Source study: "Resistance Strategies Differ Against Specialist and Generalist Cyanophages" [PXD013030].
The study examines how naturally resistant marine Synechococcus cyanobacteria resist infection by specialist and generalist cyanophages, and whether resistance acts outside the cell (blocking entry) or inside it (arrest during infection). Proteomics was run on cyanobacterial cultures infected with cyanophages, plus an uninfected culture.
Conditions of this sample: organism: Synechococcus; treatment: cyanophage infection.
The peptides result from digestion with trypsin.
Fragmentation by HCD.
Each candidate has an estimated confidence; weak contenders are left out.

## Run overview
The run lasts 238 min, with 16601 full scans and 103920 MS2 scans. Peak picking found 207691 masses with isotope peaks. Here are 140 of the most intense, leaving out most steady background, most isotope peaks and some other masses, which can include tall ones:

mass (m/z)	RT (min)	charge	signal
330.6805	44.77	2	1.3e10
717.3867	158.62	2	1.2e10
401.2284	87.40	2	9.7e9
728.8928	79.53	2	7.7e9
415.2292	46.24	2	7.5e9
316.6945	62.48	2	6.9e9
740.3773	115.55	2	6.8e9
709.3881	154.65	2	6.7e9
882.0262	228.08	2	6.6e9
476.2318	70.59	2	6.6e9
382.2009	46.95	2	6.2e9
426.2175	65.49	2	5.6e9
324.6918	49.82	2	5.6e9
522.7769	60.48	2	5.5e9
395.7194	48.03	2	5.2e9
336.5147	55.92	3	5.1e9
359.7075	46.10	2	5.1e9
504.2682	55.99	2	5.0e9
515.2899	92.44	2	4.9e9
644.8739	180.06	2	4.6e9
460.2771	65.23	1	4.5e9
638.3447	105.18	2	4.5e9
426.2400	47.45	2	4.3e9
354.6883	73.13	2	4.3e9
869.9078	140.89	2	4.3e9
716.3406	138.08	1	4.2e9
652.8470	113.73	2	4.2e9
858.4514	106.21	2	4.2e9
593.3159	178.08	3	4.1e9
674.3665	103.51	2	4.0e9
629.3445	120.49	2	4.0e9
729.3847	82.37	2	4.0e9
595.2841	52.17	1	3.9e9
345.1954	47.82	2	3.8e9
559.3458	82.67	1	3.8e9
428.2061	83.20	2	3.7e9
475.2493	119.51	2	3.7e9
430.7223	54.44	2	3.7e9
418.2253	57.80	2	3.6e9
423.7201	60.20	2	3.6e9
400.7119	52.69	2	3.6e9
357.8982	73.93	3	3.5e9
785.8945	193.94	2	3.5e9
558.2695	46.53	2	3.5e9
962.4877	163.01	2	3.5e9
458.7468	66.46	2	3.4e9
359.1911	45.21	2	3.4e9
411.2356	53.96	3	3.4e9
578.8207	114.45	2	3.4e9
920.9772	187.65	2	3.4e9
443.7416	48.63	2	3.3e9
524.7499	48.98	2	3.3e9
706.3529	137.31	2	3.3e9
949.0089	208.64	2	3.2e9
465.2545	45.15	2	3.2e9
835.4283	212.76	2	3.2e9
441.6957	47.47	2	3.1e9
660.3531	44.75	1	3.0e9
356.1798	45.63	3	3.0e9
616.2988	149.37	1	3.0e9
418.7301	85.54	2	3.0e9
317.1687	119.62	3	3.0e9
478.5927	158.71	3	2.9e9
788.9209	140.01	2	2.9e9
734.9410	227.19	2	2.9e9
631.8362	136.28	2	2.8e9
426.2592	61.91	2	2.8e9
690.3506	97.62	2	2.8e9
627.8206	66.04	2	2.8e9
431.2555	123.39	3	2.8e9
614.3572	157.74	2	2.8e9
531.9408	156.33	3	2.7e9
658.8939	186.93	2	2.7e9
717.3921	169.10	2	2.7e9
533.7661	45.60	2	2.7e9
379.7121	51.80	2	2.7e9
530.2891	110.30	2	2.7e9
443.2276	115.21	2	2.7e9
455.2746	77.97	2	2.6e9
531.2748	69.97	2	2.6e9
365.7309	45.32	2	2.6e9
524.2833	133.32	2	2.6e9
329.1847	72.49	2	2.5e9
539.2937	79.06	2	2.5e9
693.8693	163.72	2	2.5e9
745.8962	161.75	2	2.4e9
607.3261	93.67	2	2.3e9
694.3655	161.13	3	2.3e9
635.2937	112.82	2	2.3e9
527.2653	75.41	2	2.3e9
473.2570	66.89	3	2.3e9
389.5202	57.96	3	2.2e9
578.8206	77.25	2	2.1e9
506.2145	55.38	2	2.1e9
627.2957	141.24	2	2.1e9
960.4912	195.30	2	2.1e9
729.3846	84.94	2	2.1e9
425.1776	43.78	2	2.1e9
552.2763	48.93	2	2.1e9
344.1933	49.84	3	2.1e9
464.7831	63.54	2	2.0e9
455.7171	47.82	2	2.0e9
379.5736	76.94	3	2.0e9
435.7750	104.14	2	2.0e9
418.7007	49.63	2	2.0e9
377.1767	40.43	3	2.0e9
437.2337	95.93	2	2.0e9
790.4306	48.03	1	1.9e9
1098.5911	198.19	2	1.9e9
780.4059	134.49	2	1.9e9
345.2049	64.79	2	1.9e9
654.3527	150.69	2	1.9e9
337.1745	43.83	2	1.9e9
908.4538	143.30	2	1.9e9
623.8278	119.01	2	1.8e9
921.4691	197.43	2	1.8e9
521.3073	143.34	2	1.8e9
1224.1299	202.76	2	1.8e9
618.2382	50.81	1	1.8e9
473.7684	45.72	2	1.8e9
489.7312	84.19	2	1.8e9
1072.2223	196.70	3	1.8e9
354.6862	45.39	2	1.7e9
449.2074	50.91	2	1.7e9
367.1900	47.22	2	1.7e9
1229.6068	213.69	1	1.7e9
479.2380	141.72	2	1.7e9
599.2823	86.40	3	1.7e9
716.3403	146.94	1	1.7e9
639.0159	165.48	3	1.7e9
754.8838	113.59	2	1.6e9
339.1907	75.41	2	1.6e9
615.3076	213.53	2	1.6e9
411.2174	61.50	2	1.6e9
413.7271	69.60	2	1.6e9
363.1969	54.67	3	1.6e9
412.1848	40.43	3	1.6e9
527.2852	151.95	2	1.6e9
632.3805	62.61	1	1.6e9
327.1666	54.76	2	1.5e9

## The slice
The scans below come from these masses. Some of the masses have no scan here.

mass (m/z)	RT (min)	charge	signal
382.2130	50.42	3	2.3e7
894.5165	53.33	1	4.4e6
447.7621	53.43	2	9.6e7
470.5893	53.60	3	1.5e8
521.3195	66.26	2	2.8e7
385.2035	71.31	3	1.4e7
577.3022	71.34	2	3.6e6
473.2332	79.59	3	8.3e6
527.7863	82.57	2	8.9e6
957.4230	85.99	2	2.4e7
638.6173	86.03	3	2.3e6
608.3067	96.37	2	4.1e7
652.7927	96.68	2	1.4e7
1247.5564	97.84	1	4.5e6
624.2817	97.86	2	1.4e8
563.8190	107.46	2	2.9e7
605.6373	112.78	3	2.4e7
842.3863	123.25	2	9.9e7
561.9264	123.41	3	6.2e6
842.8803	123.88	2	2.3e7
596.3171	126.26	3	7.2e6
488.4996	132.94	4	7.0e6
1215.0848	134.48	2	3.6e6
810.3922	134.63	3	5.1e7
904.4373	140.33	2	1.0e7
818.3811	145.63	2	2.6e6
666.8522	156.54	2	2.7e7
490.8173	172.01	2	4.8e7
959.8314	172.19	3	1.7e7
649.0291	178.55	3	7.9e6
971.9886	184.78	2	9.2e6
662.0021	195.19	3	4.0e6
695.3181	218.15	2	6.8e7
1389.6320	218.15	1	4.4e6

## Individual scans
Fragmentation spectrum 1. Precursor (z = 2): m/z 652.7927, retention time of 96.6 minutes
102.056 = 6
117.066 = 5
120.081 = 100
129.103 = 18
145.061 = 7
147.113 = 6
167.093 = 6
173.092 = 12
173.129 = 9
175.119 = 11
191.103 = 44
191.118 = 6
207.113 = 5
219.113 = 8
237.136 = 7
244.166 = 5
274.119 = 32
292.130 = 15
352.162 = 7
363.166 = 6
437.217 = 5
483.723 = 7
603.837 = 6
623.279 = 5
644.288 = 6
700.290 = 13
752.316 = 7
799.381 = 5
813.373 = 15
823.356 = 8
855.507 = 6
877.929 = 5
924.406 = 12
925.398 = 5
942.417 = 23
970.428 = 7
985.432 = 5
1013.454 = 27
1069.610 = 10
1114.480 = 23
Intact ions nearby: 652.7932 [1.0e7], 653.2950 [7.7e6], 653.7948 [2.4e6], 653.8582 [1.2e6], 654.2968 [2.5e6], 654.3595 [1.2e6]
Peak identities: 191.103 is y2, 700.290 is y6, 813.373 is y7, 942.417 is y8, 1013.454 is y9, 145.061 is b2, 292.130 is b3, 363.166 is b4, 799.381 is b7, 985.432 is b9, 1114.480 is b10, 173.092 is y2-H2O, 924.406 is y8-H2O, 274.119 is b3-H2O, 117.066 is a2, 191.118 is int FA-CO, 219.113 is int FA, 437.217 is int ELH[Carbamidomethyl], 102.056 is E immonium, 120.081 is F immonium
Putative peptide: GSFAELH[Carbamidomethyl]EGETA (70%); or anything else (30%)

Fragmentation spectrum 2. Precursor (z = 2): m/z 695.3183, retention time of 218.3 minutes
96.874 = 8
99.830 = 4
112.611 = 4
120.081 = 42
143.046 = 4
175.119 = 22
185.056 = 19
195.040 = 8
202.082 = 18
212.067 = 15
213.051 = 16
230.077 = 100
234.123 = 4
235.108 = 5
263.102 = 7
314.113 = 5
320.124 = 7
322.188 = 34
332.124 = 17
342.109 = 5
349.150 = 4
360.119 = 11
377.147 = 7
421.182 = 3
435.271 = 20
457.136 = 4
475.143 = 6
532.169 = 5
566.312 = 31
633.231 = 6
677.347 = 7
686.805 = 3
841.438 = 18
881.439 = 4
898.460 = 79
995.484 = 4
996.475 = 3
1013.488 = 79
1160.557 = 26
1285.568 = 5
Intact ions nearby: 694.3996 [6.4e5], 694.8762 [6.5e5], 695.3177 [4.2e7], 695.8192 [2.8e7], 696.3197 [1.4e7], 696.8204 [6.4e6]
Peak identities: 175.119 is y1, 322.188 is y2, 435.271 is y3, 566.312 is y4, 841.438 is y6, 898.460 is y7, 1013.488 is y8, 1160.557 is y9, 230.077 is b2, 377.147 is b3, 677.347 is y5-NH3, 881.439 is y7-NH3, 995.484 is y8-H2O, 212.067 is b2-H2O, 213.051 is b2-NH3, 360.119 is b3-NH3, 475.143 is b4-NH3, 532.169 is b5-NH3, 202.082 is a2, 349.150 is a3, 686.805 is parent-NH3++, 235.108 is int FD-CO, 263.102 is int FD, 320.124 is int FDG, 120.081 is F immonium
Putative peptide: DNFDGFQMLFR (99%)

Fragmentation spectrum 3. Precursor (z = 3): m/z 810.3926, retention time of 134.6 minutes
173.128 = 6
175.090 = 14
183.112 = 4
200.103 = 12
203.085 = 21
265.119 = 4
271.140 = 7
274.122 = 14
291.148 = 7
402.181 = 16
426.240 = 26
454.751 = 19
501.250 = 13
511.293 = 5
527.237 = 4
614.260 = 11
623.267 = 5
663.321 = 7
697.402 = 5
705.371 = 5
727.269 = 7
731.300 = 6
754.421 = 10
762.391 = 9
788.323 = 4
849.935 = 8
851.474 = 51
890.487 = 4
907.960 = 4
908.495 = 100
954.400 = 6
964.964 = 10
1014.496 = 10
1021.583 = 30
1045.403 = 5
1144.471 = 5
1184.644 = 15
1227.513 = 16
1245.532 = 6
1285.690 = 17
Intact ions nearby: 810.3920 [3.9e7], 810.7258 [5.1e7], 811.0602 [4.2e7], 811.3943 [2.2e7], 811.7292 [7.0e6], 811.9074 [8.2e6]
Peak identities: 697.402 is y7, 754.421 is y8, 851.474 is y9, 426.240 is y9++, 908.495 is y10, 454.751 is y10++, 1021.583 is y11, 511.293 is y11++, 1184.644 is y12, 1285.690 is y13, 849.935 is y17++, 964.964 is y19++, 1014.496 is y20++, 203.085 is b2, 274.122 is b3, 402.181 is b4, 501.250 is b5, 731.300 is b7, 788.323 is b8, 1045.403 is b10, 1144.471 is b11, 1245.532 is b12, 890.487 is y10-H2O, 1227.513 is b12-H2O, 175.090 is a2, 200.103 is int AQ, 265.119 is int TY, 271.140 is int AAQ
Putative peptide: MAAQVDDGPC[Carbamidomethyl]VTYIGPGGSGHLVK (99%)

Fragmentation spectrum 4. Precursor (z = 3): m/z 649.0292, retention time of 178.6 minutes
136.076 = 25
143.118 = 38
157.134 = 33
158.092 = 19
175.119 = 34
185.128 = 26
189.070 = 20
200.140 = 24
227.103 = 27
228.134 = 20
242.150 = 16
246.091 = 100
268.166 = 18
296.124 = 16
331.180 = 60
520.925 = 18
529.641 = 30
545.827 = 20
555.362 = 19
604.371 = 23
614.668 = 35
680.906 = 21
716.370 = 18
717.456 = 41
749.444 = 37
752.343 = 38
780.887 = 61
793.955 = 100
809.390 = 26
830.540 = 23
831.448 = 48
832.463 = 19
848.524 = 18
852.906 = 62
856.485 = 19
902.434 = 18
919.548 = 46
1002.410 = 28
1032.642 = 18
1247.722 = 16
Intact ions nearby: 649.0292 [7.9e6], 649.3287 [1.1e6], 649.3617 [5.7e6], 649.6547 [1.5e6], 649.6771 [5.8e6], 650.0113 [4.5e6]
Peak identities: 175.119 is y1, 555.362 is y5, 749.444 is y7, 919.548 is y9, 1247.722 is y12, 680.906 is y13++, 793.955 is y15++, 189.070 is b2, 246.091 is b3, 158.092 is y1-NH3, 228.134 is int GGL, 268.166 is int GLP
Putative peptide: MGGLPEINTIAVGHGPLLR (99%)

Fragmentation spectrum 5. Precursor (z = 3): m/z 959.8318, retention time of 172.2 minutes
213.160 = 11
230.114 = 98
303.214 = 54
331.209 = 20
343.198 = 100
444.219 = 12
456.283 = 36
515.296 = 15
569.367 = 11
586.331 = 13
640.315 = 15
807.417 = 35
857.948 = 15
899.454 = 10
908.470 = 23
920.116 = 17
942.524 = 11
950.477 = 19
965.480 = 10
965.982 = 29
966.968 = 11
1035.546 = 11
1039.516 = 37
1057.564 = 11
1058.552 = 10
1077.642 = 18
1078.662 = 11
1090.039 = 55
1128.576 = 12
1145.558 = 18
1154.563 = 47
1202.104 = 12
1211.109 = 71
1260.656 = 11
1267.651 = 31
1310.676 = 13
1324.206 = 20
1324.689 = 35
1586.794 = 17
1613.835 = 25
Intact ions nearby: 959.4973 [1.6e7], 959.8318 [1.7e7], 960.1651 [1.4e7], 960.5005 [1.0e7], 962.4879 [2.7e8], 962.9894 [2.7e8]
Peak identities: 303.214 is y2, 515.296 is y4, 586.331 is y5, 1057.564 is y9, 1613.835 is y14, 807.417 is y14++, 857.948 is y15++, 908.470 is y16++, 965.982 is y17++, 1039.516 is y18++, 1090.039 is y19++, 1154.563 is y20++, 1211.109 is y21++, 1267.651 is y22++, 230.114 is b2, 343.198 is b3, 456.283 is b4, 569.367 is b5, 899.454 is y16-H2O++, 1202.104 is y21-H2O++
Putative peptide: TQLILETFDTTPQMTVDVEKAPDKR at M+1 (99%)

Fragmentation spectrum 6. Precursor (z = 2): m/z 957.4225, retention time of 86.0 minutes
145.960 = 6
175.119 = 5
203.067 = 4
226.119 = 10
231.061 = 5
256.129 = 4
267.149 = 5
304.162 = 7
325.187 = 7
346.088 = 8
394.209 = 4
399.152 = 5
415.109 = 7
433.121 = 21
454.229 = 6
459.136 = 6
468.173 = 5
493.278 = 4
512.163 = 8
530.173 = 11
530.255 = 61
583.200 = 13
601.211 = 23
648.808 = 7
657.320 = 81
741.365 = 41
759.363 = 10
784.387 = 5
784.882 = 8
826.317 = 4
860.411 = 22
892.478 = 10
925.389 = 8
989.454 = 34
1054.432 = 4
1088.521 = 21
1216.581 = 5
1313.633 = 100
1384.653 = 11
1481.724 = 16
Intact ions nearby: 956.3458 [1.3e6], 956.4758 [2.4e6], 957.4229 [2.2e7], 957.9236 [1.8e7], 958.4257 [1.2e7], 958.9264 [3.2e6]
Peak identities: 175.119 is y1, 304.162 is y2, 530.255 is y4, 759.363 is y6, 860.411 is y7, 989.454 is y8, 1088.521 is y9, 1216.581 is y10, 1313.633 is y11, 657.320 is y11++, 1481.724 is y13, 741.365 is y13++, 784.882 is y14++, 231.061 is b2, 346.088 is b3, 433.121 is b4, 530.173 is b5, 601.211 is b6, 826.317 is b8, 925.389 is b9, 1054.432 is b10, 648.808 is y11-NH3++, 415.109 is b4-H2O, 512.163 is b5-H2O, 583.200 is b6-H2O, 203.067 is a2, 226.119 is int PQ, 256.129 is int SPA, 325.187 is int PQV, 394.209 is int PAPQ, 454.229 is int PQVE, 493.278 is int PAPQV
Putative peptide: DDDSPAPQVETTQPEER (99%)

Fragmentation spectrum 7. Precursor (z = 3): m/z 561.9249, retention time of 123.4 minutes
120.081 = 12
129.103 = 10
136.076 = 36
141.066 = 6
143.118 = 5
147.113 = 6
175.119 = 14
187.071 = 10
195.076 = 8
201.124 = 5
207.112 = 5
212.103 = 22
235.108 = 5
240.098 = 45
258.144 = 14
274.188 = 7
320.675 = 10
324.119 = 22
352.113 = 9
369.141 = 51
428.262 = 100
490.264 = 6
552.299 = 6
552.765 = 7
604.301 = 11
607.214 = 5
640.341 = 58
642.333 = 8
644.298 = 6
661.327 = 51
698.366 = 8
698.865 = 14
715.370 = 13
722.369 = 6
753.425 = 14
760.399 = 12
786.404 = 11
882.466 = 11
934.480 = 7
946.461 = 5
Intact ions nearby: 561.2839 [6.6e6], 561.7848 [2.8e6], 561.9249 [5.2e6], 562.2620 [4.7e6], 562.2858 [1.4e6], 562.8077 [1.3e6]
Peak identities: 175.119 is y1, 274.188 is y2, 490.264 is y4, 604.301 is y5, 661.327 is y6, 760.399 is y7, 946.461 is y9, 644.298 is y6-NH3, 607.214 is b5-H2O, 136.076 is Y immonium
Putative peptide: EC[Carbamidomethyl]YATLGEVGNSEVR (99%)

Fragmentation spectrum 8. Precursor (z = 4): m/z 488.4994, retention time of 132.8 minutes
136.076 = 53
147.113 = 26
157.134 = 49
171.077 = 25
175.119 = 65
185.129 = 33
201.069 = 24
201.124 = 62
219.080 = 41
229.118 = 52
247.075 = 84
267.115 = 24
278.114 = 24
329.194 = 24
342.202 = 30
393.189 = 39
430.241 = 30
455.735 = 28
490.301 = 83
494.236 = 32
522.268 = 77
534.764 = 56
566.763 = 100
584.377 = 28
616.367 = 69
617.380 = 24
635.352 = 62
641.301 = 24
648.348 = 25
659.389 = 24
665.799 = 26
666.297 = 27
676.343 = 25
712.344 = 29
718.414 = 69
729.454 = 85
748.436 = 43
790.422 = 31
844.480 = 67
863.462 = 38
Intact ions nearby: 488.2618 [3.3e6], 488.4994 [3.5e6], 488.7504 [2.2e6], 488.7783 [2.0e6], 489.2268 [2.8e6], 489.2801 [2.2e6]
Peak identities: 175.119 is y1, 393.189 is y3, 494.236 is y4, 641.301 is y5, 712.344 is y6, 566.763 is y10++, 490.301 is b4, 718.414 is b6, 329.194 is y3-CH4SO, 430.241 is y4-CH4SO, 648.348 is y6-CH4SO, 534.764 is y10-CH4SO++, 665.799 is y12-H2O++, 666.297 is y12-NH3++
Putative peptide: KLTFLDTPGHEAFTAM[Oxidation]R (99%)

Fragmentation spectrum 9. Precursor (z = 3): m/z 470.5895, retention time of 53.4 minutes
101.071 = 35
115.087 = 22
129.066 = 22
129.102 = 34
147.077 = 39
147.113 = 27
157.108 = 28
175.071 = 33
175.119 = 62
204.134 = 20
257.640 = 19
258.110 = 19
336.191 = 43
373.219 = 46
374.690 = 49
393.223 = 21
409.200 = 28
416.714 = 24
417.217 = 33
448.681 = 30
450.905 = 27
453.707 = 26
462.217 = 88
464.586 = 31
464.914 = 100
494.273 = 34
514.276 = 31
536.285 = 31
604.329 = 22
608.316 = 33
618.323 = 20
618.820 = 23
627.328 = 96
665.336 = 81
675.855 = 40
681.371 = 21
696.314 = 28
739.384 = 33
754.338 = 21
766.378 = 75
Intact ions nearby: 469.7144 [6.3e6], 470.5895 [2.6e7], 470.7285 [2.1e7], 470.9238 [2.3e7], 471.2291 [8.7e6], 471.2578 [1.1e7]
Peak identities: 175.119 is y1, 417.217 is y4, 514.276 is y5, 257.640 is y5++, 739.384 is y8, 627.328 is y13++, 336.191 is b6++, 618.323 is b13++, 157.108 is y1-H2O, 618.820 is y13-NH3++, 464.586 is parent-H2O+++, 464.914 is parent-NH3+++, 101.071 is Q immonium
Putative peptide: RPGGFRPGAPGGQR (90%)

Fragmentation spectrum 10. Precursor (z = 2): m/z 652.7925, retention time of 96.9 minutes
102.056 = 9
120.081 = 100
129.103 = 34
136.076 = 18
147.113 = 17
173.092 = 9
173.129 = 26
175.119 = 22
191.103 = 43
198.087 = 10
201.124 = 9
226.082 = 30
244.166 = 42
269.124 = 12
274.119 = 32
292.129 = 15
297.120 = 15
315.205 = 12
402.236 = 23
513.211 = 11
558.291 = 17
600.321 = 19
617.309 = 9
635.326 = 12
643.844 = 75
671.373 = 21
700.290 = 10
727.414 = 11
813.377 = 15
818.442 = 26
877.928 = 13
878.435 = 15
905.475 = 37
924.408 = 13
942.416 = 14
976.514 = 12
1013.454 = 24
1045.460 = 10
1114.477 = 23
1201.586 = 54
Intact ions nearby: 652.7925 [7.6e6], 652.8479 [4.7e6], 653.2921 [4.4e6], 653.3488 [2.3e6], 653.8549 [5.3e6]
Peak identities: 191.103 is y2, 700.290 is y6, 813.377 is y7, 942.416 is y8, 1013.454 is y9, 292.129 is b3, 1114.477 is b10, 173.092 is y2-H2O, 924.408 is y8-H2O, 274.119 is b3-H2O, 102.056 is E immonium, 120.081 is F immonium
Putative peptide: GSFAELH[Carbamidomethyl]EGETA (25%); or GSFAELHEGE[Carbamidomethyl]TA (5%); or GSFAELHE[Carbamidomethyl]GETA (5%); or anything else (65%)
Localization is not certain.

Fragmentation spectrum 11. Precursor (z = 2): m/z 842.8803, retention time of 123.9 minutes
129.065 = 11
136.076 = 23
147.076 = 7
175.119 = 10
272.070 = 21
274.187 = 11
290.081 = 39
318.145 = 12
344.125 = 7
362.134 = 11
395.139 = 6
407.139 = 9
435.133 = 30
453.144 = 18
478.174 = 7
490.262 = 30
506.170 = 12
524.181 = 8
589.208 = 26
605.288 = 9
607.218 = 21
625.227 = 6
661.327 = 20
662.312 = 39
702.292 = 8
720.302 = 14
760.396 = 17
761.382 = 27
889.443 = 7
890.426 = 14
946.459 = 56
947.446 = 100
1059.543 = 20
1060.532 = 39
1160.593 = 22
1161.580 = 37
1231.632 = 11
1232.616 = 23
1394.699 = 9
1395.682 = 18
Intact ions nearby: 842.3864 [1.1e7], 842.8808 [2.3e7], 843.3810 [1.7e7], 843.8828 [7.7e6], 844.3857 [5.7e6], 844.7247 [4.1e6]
Compared with scan 7, the neutral mass is about 0.99 Da heavier. Recurring here: scan 7's y1, y2 and y4. Moved by the same mass: scan 7's y5 to 605.288, y6 to 662.312, y7 to 761.382, y9 to 947.446.
Peak identities: 175.119 is y1, 274.187 is y2, 490.262 is y4, 605.288 is y5, 662.312 is y6, 761.382 is y7, 890.426 is y8, 947.446 is y9, 1060.532 is y10, 1161.580 is y11, 1232.616 is y12, 1395.682 is y13, 290.081 is b2, 453.144 is b3, 524.181 is b4, 625.227 is b5, 272.070 is b2-H2O, 435.133 is b3-H2O, 506.170 is b4-H2O, 607.218 is b5-H2O, 720.302 is b6-H2O, 395.139 is int C[Carbamidomethyl]YA, 136.076 is Y immonium
Putative peptide: EC[Carbamidomethyl]YATLGEVGN[Deamidated]SEVR (99%)

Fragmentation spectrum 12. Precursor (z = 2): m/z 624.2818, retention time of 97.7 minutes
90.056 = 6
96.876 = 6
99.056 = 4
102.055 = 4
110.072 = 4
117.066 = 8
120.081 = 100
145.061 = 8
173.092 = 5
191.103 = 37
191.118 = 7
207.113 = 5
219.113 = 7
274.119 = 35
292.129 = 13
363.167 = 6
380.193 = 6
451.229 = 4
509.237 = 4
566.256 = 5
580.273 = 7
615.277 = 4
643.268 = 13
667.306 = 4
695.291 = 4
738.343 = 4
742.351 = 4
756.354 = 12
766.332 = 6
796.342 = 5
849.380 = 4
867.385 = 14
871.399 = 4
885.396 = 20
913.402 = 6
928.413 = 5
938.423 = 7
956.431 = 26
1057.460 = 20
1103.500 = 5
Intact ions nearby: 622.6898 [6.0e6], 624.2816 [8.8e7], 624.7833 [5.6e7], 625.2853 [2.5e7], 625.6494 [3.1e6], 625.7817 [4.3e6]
Peak identities: 90.056 is y1, 191.103 is y2, 643.268 is y6, 756.354 is y7, 885.396 is y8, 956.431 is y9, 1103.500 is y10, 145.061 is b2, 292.129 is b3, 363.167 is b4, 742.351 is b7, 871.399 is b8, 928.413 is b9, 1057.460 is b10, 173.092 is y2-H2O, 738.343 is y7-H2O, 867.385 is y8-H2O, 938.423 is y9-H2O, 274.119 is b3-H2O, 117.066 is a2, 615.277 is parent-H2O++, 191.118 is int FA-CO, 219.113 is int FA, 380.193 is int ELH, 451.229 is int AELH, 509.237 is int ELHE, 102.055 is E immonium, 110.072 is H immonium, 120.081 is F immonium
Putative peptide: GSFAELHEGETA (99%)

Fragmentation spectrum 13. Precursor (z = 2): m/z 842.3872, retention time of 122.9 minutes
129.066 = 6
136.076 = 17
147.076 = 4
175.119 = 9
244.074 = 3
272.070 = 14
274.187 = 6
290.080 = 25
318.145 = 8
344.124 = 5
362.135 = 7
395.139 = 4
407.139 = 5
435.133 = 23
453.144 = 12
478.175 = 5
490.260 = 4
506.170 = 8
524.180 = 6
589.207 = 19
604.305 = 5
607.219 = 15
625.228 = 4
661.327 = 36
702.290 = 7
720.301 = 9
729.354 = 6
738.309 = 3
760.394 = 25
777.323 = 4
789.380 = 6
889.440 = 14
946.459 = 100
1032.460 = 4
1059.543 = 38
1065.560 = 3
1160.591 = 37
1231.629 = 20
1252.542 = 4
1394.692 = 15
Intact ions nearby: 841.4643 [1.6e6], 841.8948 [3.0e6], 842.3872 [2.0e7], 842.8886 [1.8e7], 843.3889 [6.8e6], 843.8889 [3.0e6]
Same neutral mass as scan 7, at another charge. Recurring here: that scan's y1, y2, y4, y5, y6, y7 and y9.
Peak identities: 175.119 is y1, 274.187 is y2, 490.260 is y4, 604.305 is y5, 661.327 is y6, 760.394 is y7, 889.440 is y8, 946.459 is y9, 1059.543 is y10, 1160.591 is y11, 1231.629 is y12, 1394.692 is y13, 290.080 is b2, 453.144 is b3, 524.180 is b4, 625.228 is b5, 738.309 is b6, 272.070 is b2-H2O, 435.133 is b3-H2O, 506.170 is b4-H2O, 607.219 is b5-H2O, 720.301 is b6-H2O, 777.323 is b7-H2O, 395.139 is int C[Carbamidomethyl]YA, 136.076 is Y immonium
Putative peptide: EC[Carbamidomethyl]YATLGEVGNSEVR (99%)

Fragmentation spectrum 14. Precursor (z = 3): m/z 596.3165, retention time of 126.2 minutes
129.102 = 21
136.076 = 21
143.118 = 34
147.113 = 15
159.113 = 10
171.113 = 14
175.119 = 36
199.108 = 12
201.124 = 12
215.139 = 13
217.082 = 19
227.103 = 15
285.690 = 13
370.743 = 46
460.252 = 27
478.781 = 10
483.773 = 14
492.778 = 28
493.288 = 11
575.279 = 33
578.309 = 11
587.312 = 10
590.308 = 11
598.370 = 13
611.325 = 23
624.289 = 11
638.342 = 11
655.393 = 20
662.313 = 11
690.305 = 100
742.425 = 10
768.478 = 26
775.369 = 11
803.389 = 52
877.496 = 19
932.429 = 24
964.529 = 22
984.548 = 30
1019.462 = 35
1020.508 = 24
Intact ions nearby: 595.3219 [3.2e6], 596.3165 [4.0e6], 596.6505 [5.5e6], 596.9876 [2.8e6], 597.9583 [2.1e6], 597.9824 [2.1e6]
Peak identities: 175.119 is y1, 460.252 is y4, 575.279 is y5, 690.305 is y6, 803.389 is y7, 932.429 is y8, 1019.462 is y9, 598.370 is b5, 655.393 is b6, 768.478 is b7, 984.548 is b9, 492.778 is b9++, 483.773 is b9-H2O++, 590.308 is parent-H2O+++, 143.118 is int IG-CO, 171.113 is int IG, 201.124 is int LS, 217.082 is int SE
Putative peptide: RKEAIGLSEIDDAVDR (99%)

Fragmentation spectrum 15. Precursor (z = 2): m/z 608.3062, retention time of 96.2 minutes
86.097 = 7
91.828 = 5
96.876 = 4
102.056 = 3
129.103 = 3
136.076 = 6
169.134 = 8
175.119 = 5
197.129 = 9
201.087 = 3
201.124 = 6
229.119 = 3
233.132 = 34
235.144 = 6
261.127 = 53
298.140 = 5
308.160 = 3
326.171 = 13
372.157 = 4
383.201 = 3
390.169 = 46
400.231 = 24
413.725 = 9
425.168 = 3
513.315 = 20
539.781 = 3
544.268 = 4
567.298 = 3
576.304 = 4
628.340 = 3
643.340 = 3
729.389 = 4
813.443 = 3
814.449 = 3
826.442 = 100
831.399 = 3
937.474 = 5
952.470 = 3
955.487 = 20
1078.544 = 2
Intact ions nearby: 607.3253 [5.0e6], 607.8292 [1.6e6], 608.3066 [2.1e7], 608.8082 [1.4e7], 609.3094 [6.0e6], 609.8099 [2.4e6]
Peak identities: 175.119 is y1, 400.231 is y3, 513.315 is y4, 628.340 is y5, 729.389 is y6, 826.442 is y7, 413.725 is y7++, 955.487 is y8, 261.127 is b2, 390.169 is b3, 383.201 is y3-NH3, 937.474 is y8-H2O, 197.129 is b2-CH4SO, 326.171 is b3-CH4SO, 372.157 is b3-H2O, 233.132 is a2, 576.304 is parent-CH4SO++, 201.124 is int DI-CO, 229.119 is int DI, 86.097 is L/I immonium, 102.056 is E immonium
Putative peptide: M[Oxidation]LEPTDIPQR (99%)

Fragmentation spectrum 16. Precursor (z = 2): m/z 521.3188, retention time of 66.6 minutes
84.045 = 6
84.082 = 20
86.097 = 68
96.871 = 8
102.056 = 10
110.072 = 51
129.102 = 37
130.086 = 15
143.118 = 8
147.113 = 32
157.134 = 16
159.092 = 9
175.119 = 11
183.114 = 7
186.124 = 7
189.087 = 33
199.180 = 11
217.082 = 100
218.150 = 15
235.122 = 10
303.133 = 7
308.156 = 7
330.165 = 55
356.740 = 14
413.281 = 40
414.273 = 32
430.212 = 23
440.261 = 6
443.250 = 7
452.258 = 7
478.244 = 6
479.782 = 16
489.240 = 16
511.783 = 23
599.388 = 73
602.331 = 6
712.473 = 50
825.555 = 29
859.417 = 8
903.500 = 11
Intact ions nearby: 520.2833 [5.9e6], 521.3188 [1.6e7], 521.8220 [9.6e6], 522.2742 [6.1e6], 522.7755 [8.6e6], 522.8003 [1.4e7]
Peak identities: 147.113 is y1, 218.150 is y2, 414.273 is y4, 599.388 is y6, 712.473 is y7, 356.740 is y7++, 825.555 is y8, 413.281 is y8++, 217.082 is b2, 330.165 is b3, 443.250 is b4, 129.102 is y1-H2O, 130.086 is y1-NH3, 189.087 is a2, 186.124 is int GK, 84.045 is E-H2O immonium, 84.082 is K-NH3 immonium, 86.097 is L/I immonium, 102.056 is E immonium
Putative peptide: SELLGKPVAK (99%)

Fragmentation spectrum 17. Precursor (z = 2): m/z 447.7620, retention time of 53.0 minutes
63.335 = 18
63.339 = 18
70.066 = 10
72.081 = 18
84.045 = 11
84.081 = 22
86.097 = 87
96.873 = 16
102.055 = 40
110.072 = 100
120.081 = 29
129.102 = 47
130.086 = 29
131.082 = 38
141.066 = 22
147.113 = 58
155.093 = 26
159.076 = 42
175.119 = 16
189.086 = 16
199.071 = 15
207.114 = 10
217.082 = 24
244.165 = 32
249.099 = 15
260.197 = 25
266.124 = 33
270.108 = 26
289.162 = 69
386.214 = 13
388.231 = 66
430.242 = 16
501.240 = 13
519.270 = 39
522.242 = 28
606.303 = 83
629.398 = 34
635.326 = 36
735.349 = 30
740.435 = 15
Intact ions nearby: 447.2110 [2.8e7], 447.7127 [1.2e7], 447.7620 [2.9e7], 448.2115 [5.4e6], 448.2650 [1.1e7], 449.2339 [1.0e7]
Peak identities: 147.113 is y1, 260.197 is y2, 629.398 is y7, 266.124 is b2, 522.242 is b6, 635.326 is b7, 129.102 is y1-H2O, 130.086 is y1-NH3, 740.435 is y8-NH3, 249.099 is b2-NH3, 84.045 is Q-NH3 immonium, 84.081 is K-NH3 immonium, 86.097 is L/I immonium, 110.072 is H immonium
Putative peptide: HQGAGAILK (99%)
Further peaks fit a co-eluting peptide: ASESMVGGR, charge 2, m/z 447.21; its peaks: 159.076 is b2, 175.119 is y1, 289.162 is y3, 388.231 is y4, 519.270 is y5, 606.303 is y6, 735.349 is y7

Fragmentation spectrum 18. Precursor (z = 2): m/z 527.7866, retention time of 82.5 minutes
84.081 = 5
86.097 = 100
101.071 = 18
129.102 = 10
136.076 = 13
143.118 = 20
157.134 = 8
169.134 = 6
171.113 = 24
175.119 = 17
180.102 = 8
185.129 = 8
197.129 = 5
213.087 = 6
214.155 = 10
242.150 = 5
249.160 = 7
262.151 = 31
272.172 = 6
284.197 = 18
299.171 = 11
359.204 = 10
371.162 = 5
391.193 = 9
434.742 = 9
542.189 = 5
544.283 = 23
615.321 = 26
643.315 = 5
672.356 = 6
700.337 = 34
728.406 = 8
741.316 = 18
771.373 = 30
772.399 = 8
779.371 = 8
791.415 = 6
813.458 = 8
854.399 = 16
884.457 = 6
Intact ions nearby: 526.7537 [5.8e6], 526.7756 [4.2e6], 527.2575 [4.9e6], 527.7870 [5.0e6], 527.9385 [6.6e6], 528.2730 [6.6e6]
Peak identities: 175.119 is y1, 272.172 is y2, 643.315 is y6, 700.337 is y7, 771.373 is y8, 884.457 is y9, 171.113 is b2, 284.197 is b3, 143.118 is a2, 157.134 is int LA-CO, 185.129 is int LA, 242.150 is int LAG, 86.097 is L/I immonium, 101.071 is Q immonium
Putative peptide: GLLAGDGQAPR (99%)

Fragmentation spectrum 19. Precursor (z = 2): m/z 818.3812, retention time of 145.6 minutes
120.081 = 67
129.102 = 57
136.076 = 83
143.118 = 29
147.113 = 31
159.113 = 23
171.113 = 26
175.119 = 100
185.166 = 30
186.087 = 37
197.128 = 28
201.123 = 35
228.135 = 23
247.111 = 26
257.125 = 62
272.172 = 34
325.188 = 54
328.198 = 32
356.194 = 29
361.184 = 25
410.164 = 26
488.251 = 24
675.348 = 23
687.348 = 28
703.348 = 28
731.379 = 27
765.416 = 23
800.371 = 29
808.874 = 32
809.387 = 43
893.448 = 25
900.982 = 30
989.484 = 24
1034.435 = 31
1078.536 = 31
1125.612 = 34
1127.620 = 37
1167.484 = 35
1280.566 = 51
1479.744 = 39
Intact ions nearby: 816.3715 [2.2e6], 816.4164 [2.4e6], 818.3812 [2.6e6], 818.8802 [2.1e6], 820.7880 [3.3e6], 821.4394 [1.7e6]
Peak identities: 175.119 is y1, 361.184 is y3, 703.348 is y6, 1167.484 is y9, 1280.566 is y10, 186.087 is b3, 257.125 is b4, 356.194 is b5, 1034.435 is y8-H2O, 328.198 is a5
Putative peptide: GGAAVLDW[Oxidation]M[Oxidation]VQDGER (75%); or anything else (25%)

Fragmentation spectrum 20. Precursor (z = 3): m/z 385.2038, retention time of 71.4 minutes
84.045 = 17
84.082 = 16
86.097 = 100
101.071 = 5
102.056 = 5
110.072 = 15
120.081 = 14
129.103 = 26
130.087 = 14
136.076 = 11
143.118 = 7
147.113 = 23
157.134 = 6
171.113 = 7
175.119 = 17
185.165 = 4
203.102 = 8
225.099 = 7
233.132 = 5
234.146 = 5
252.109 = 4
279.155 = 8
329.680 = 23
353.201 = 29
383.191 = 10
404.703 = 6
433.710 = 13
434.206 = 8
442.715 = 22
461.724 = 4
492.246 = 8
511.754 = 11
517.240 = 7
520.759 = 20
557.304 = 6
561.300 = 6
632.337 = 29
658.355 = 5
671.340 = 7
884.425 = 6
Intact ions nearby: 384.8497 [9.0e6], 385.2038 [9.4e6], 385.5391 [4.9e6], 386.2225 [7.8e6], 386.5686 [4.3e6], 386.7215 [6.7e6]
Peak identities: 175.119 is y1, 632.337 is y6, 884.425 is y8, 442.715 is y8++, 492.246 is y9++, 520.759 is y10++, 171.113 is b2, 557.304 is y5-H2O, 279.155 is y5-H2O++, 433.710 is y8-H2O++, 434.206 is y8-NH3++, 511.754 is y10-H2O++, 143.118 is a2, 84.045 is E-H2O immonium, 86.097 is L/I immonium, 102.056 is E immonium, 110.072 is H immonium
Putative peptide: IGVN[Deamidated]HGSLAER (95%)

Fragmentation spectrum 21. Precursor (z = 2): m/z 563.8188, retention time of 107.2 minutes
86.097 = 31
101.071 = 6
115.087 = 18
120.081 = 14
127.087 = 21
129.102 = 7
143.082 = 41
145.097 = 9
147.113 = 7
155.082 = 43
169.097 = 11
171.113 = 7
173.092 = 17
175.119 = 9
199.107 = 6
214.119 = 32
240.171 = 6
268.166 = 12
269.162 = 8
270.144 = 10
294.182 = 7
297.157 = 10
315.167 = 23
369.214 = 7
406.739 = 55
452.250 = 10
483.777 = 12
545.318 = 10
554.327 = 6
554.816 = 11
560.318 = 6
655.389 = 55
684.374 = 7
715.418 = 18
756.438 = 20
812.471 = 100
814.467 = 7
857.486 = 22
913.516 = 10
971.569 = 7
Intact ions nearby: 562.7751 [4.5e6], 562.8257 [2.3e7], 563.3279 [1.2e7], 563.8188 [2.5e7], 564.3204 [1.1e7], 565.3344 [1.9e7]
Peak identities: 147.113 is y1, 715.418 is y6, 812.471 is y7, 406.739 is y7++, 913.516 is y8, 143.082 is b2, 214.119 is b3, 315.167 is b4, 129.102 is y1-H2O, 483.777 is y9-H2O++, 297.157 is b4-H2O, 115.087 is a2, 554.816 is parent-H2O++, 145.097 is int AT-CO, 171.113 is int TP-CO, 173.092 is int AT, 199.107 is int TP, 270.144 is int ATP, 86.097 is L/I immonium, 101.071 is Q immonium
Putative peptide: AAATPPLQVMK (99%)
Further peaks fit a co-eluting peptide: GPLTTPVGGGIR, charge 2, m/z 562.83; its peaks: 155.082 is b2, 175.119 is y1, 268.166 is b3, 369.214 is b4, 655.389 is y7, 756.438 is y8, 857.486 is y9

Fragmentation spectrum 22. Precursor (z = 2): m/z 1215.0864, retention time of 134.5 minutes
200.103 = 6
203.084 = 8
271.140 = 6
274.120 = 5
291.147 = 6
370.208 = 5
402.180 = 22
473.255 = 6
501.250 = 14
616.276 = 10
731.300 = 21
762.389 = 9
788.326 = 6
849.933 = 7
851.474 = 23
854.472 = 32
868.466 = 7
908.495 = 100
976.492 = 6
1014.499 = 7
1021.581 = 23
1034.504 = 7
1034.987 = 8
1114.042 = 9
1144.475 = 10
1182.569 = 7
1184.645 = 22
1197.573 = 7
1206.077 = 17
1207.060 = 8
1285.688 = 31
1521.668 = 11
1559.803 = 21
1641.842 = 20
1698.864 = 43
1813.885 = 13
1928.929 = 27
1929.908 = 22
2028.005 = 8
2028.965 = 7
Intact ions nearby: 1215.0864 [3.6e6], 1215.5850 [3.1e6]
Same neutral mass as scan 3, at another charge and at about the same time. The peaks in common include that scan's b11, y9, y10, y11, y12, y13, y17++ and y20++.
Peak identities: 851.474 is y9, 908.495 is y10, 1021.581 is y11, 1184.645 is y12, 1285.688 is y13, 1641.842 is y16, 1698.864 is y17, 849.933 is y17++, 1813.885 is y18, 1928.929 is y19, 2028.005 is y20, 1014.499 is y20++, 1114.042 is y22++, 203.084 is b2, 274.120 is b3, 402.180 is b4, 501.250 is b5, 616.276 is b6, 731.300 is b7, 788.326 is b8, 1144.475 is b11, 1521.668 is b14, 473.255 is a5, 1206.077 is parent-H2O++, 200.103 is int AQ, 271.140 is int AAQ, 370.208 is int AAQV
Putative peptide: MAAQVDDGPC[Carbamidomethyl]VTYIGPGGSGHLVK (99%)

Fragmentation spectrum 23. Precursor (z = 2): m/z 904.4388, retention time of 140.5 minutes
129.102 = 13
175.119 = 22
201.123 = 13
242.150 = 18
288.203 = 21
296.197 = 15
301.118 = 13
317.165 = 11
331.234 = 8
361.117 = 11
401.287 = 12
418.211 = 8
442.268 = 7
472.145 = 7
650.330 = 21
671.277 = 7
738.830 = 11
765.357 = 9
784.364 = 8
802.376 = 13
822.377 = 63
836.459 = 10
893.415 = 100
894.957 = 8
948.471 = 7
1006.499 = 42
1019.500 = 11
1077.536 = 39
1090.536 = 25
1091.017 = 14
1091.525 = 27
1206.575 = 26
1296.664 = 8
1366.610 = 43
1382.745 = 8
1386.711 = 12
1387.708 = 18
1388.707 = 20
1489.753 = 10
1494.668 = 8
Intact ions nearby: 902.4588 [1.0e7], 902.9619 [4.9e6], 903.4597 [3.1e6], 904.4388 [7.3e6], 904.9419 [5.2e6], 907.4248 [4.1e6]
Peak identities: 175.119 is y1, 288.203 is y2, 650.330 is y5, 765.357 is y6, 822.377 is y7, 893.415 is y8, 1006.499 is y9, 1077.536 is y10, 1206.575 is y11, 1366.610 is y12, 1494.668 is y13, 201.123 is b2, 442.268 is b4, 802.376 is b7, 738.830 is y13-H2O++, 296.197 is b3-H2O, 784.364 is b7-H2O, 242.150 is int LQ, 361.117 is int C[Carbamidomethyl]EA
Putative peptide: LSLQC[Carbamidomethyl]EAIAGDTC[Carbamidomethyl]TIR (99%)

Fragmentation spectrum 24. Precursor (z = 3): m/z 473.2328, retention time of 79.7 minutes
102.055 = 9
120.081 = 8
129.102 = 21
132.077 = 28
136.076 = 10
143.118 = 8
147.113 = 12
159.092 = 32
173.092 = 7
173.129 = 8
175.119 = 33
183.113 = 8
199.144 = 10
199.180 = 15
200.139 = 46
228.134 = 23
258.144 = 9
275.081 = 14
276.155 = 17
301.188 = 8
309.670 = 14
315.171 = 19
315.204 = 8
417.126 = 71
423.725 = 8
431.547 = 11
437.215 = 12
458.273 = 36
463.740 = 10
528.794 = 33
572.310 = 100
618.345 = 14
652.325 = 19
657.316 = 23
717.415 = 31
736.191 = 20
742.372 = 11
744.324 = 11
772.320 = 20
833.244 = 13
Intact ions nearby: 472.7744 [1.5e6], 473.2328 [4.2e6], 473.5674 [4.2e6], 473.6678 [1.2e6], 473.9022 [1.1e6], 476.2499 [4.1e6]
Peak identities: 175.119 is y1, 309.670 is y5++, 423.725 is y7++, 528.794 is y9++, 572.310 is y10++, 652.325 is y11++, 275.081 is b2, 463.740 is y8-NH3++, 102.055 is E immonium
Putative peptide: NC[Carbamidomethyl]SLPLDRETGR (99%)

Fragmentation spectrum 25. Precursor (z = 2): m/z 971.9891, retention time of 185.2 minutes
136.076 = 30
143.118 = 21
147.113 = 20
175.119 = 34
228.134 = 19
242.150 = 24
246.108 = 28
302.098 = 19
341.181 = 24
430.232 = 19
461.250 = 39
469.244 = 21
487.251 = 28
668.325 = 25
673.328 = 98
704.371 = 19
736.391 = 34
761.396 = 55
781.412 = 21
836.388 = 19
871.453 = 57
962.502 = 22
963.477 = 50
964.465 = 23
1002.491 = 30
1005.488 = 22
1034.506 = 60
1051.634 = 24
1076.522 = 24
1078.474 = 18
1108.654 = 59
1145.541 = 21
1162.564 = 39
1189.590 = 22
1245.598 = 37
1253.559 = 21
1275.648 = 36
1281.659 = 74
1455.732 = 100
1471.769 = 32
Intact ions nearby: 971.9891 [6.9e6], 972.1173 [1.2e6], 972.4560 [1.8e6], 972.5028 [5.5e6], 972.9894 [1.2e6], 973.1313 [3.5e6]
Peak identities: 147.113 is y1, 704.371 is y6, 761.396 is y7, 963.477 is y8, 1034.506 is y9, 1162.564 is y10, 1275.648 is y11, 1471.769 is y13, 736.391 is y13++, 228.134 is b3, 668.325 is b7, 781.412 is b8, 1145.541 is y10-NH3, 962.502 is b10-H2O, 143.118 is a2, 302.098 is int GED
Putative peptide: GIGEDPVLQAW[Oxidation]GPFNQAK (75%); or anything else (25%)

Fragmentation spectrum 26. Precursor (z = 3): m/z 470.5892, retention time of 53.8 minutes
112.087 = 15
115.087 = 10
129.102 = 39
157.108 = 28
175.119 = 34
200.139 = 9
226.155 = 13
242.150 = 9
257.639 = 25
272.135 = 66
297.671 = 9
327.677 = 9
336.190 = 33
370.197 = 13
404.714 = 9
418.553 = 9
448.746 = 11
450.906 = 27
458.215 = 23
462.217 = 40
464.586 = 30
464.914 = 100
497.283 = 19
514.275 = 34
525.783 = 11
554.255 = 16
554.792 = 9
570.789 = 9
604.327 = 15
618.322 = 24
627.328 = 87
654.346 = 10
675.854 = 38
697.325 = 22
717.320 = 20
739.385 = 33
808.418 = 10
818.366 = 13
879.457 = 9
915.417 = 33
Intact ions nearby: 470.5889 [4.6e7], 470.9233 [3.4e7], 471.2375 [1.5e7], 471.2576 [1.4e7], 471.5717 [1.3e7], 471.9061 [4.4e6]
Same precursor as scan 9 and at about the same time. Recurring here: scan 9's b6++, b13++, y1, y5, y5++, y8 and y13++.
Peak identities: 175.119 is y1, 514.275 is y5, 257.639 is y5++, 739.385 is y8, 370.197 is y8++, 627.328 is y13++, 418.553 is y13+++, 336.190 is b6++, 448.746 is b9++, 525.783 is b11++, 618.322 is b13++, 157.108 is y1-H2O, 654.346 is b6-NH3, 327.677 is b6-NH3++, 808.418 is b8-NH3, 404.714 is b8-NH3++, 879.457 is b9-NH3, 464.586 is parent-H2O+++, 464.914 is parent-NH3+++, 112.087 is R-NH3 immonium
Putative peptide: RPGGFRPGAPGGQR (90%)

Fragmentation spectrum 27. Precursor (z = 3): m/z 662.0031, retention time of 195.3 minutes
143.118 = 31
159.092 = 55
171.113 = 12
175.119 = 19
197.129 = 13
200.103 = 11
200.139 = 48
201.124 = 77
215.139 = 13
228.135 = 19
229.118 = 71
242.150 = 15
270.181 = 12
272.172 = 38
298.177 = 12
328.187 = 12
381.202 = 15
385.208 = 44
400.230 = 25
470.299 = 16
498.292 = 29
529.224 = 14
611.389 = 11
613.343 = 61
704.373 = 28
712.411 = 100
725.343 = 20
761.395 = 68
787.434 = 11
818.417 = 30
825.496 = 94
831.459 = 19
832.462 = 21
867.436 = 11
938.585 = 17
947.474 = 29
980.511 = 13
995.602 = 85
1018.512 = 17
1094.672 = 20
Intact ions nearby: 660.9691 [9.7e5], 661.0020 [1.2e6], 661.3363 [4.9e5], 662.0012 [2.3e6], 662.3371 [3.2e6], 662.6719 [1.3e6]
Peak identities: 704.373 is y6, 761.395 is y7, 381.202 is y7++, 947.474 is y8, 1018.512 is y9, 228.135 is b2, 529.224 is b5, 725.343 is b7, 201.124 is y2-NH3, 200.139 is a2, 159.092 is W immonium
Putative peptide: [Carbamidomethyl]-GIGEDPVLQAWGPFNQAK (20%); or GIGED[Carbamidomethyl]PVLQAWGPFNQAK (10%); or GIGE[Carbamidomethyl]DPVLQAWGPFNQAK (10%); or anything else (60%)
Localization is not certain.

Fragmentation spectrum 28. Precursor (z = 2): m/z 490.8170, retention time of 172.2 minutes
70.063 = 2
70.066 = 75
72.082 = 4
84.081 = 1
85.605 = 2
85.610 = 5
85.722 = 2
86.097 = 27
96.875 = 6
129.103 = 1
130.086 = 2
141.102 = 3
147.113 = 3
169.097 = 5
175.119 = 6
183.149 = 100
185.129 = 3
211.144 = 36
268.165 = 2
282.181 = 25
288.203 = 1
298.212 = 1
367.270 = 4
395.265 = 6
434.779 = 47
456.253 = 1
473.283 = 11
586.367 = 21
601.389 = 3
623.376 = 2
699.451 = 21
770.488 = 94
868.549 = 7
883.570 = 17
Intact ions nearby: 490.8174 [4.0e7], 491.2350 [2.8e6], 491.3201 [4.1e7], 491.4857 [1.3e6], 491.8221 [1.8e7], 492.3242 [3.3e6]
Peak identities: 175.119 is y1, 288.203 is y2, 473.283 is y4, 586.367 is y5, 699.451 is y6, 770.488 is y7, 883.570 is y8, 211.144 is b2, 282.181 is b3, 395.265 is b4, 456.253 is y4-NH3, 183.149 is a2, 367.270 is a4, 185.129 is int IA, 298.212 is int IAL, 70.066 is P immonium, 86.097 is L/I immonium
Putative peptide: PIALLNALR (90%)

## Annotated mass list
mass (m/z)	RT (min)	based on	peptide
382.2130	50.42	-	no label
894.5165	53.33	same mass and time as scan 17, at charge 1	HQGAGAILK
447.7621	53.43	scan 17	HQGAGAILK
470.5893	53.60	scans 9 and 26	RPGGFRPGAPGGQR
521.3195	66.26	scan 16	SELLGKPVAK
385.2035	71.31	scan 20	IGVN[Deamidated]HGSLAER
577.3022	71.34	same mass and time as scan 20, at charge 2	IGVN[Deamidated]HGSLAER
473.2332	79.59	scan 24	NC[Carbamidomethyl]SLPLDRETGR
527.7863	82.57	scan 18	GLLAGDGQAPR
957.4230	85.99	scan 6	DDDSPAPQVETTQPEER
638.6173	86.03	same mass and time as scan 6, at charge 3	DDDSPAPQVETTQPEER
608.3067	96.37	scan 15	M[Oxidation]LEPTDIPQR
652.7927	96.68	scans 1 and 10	GSFAELH[Carbamidomethyl]EGETA (uncertain)
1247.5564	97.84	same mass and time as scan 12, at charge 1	GSFAELHEGETA
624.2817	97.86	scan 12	GSFAELHEGETA
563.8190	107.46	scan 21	AAATPPLQVMK
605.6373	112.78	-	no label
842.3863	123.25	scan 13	EC[Carbamidomethyl]YATLGEVGNSEVR
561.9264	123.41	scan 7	EC[Carbamidomethyl]YATLGEVGNSEVR
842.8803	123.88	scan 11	EC[Carbamidomethyl]YATLGEVGN[Deamidated]SEVR
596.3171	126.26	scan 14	RKEAIGLSEIDDAVDR
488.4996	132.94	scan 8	KLTFLDTPGHEAFTAM[Oxidation]R
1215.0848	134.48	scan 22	MAAQVDDGPC[Carbamidomethyl]VTYIGPGGSGHLVK
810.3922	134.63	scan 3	MAAQVDDGPC[Carbamidomethyl]VTYIGPGGSGHLVK
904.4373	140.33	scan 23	LSLQC[Carbamidomethyl]EAIAGDTC[Carbamidomethyl]TIR
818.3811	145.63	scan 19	GGAAVLDW[Oxidation]M[Oxidation]VQDGER (uncertain)
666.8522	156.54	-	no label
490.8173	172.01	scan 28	PIALLNALR
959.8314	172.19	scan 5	TQLILETFDTTPQMTVDVEKAPDKR at M+1
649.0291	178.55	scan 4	MGGLPEINTIAVGHGPLLR
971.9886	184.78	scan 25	GIGEDPVLQAW[Oxidation]GPFNQAK (uncertain)
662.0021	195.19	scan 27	[Carbamidomethyl]-GIGEDPVLQAWGPFNQAK (only a guess)
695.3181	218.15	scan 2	DNFDGFQMLFR
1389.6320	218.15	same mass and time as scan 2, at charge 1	DNFDGFQMLFR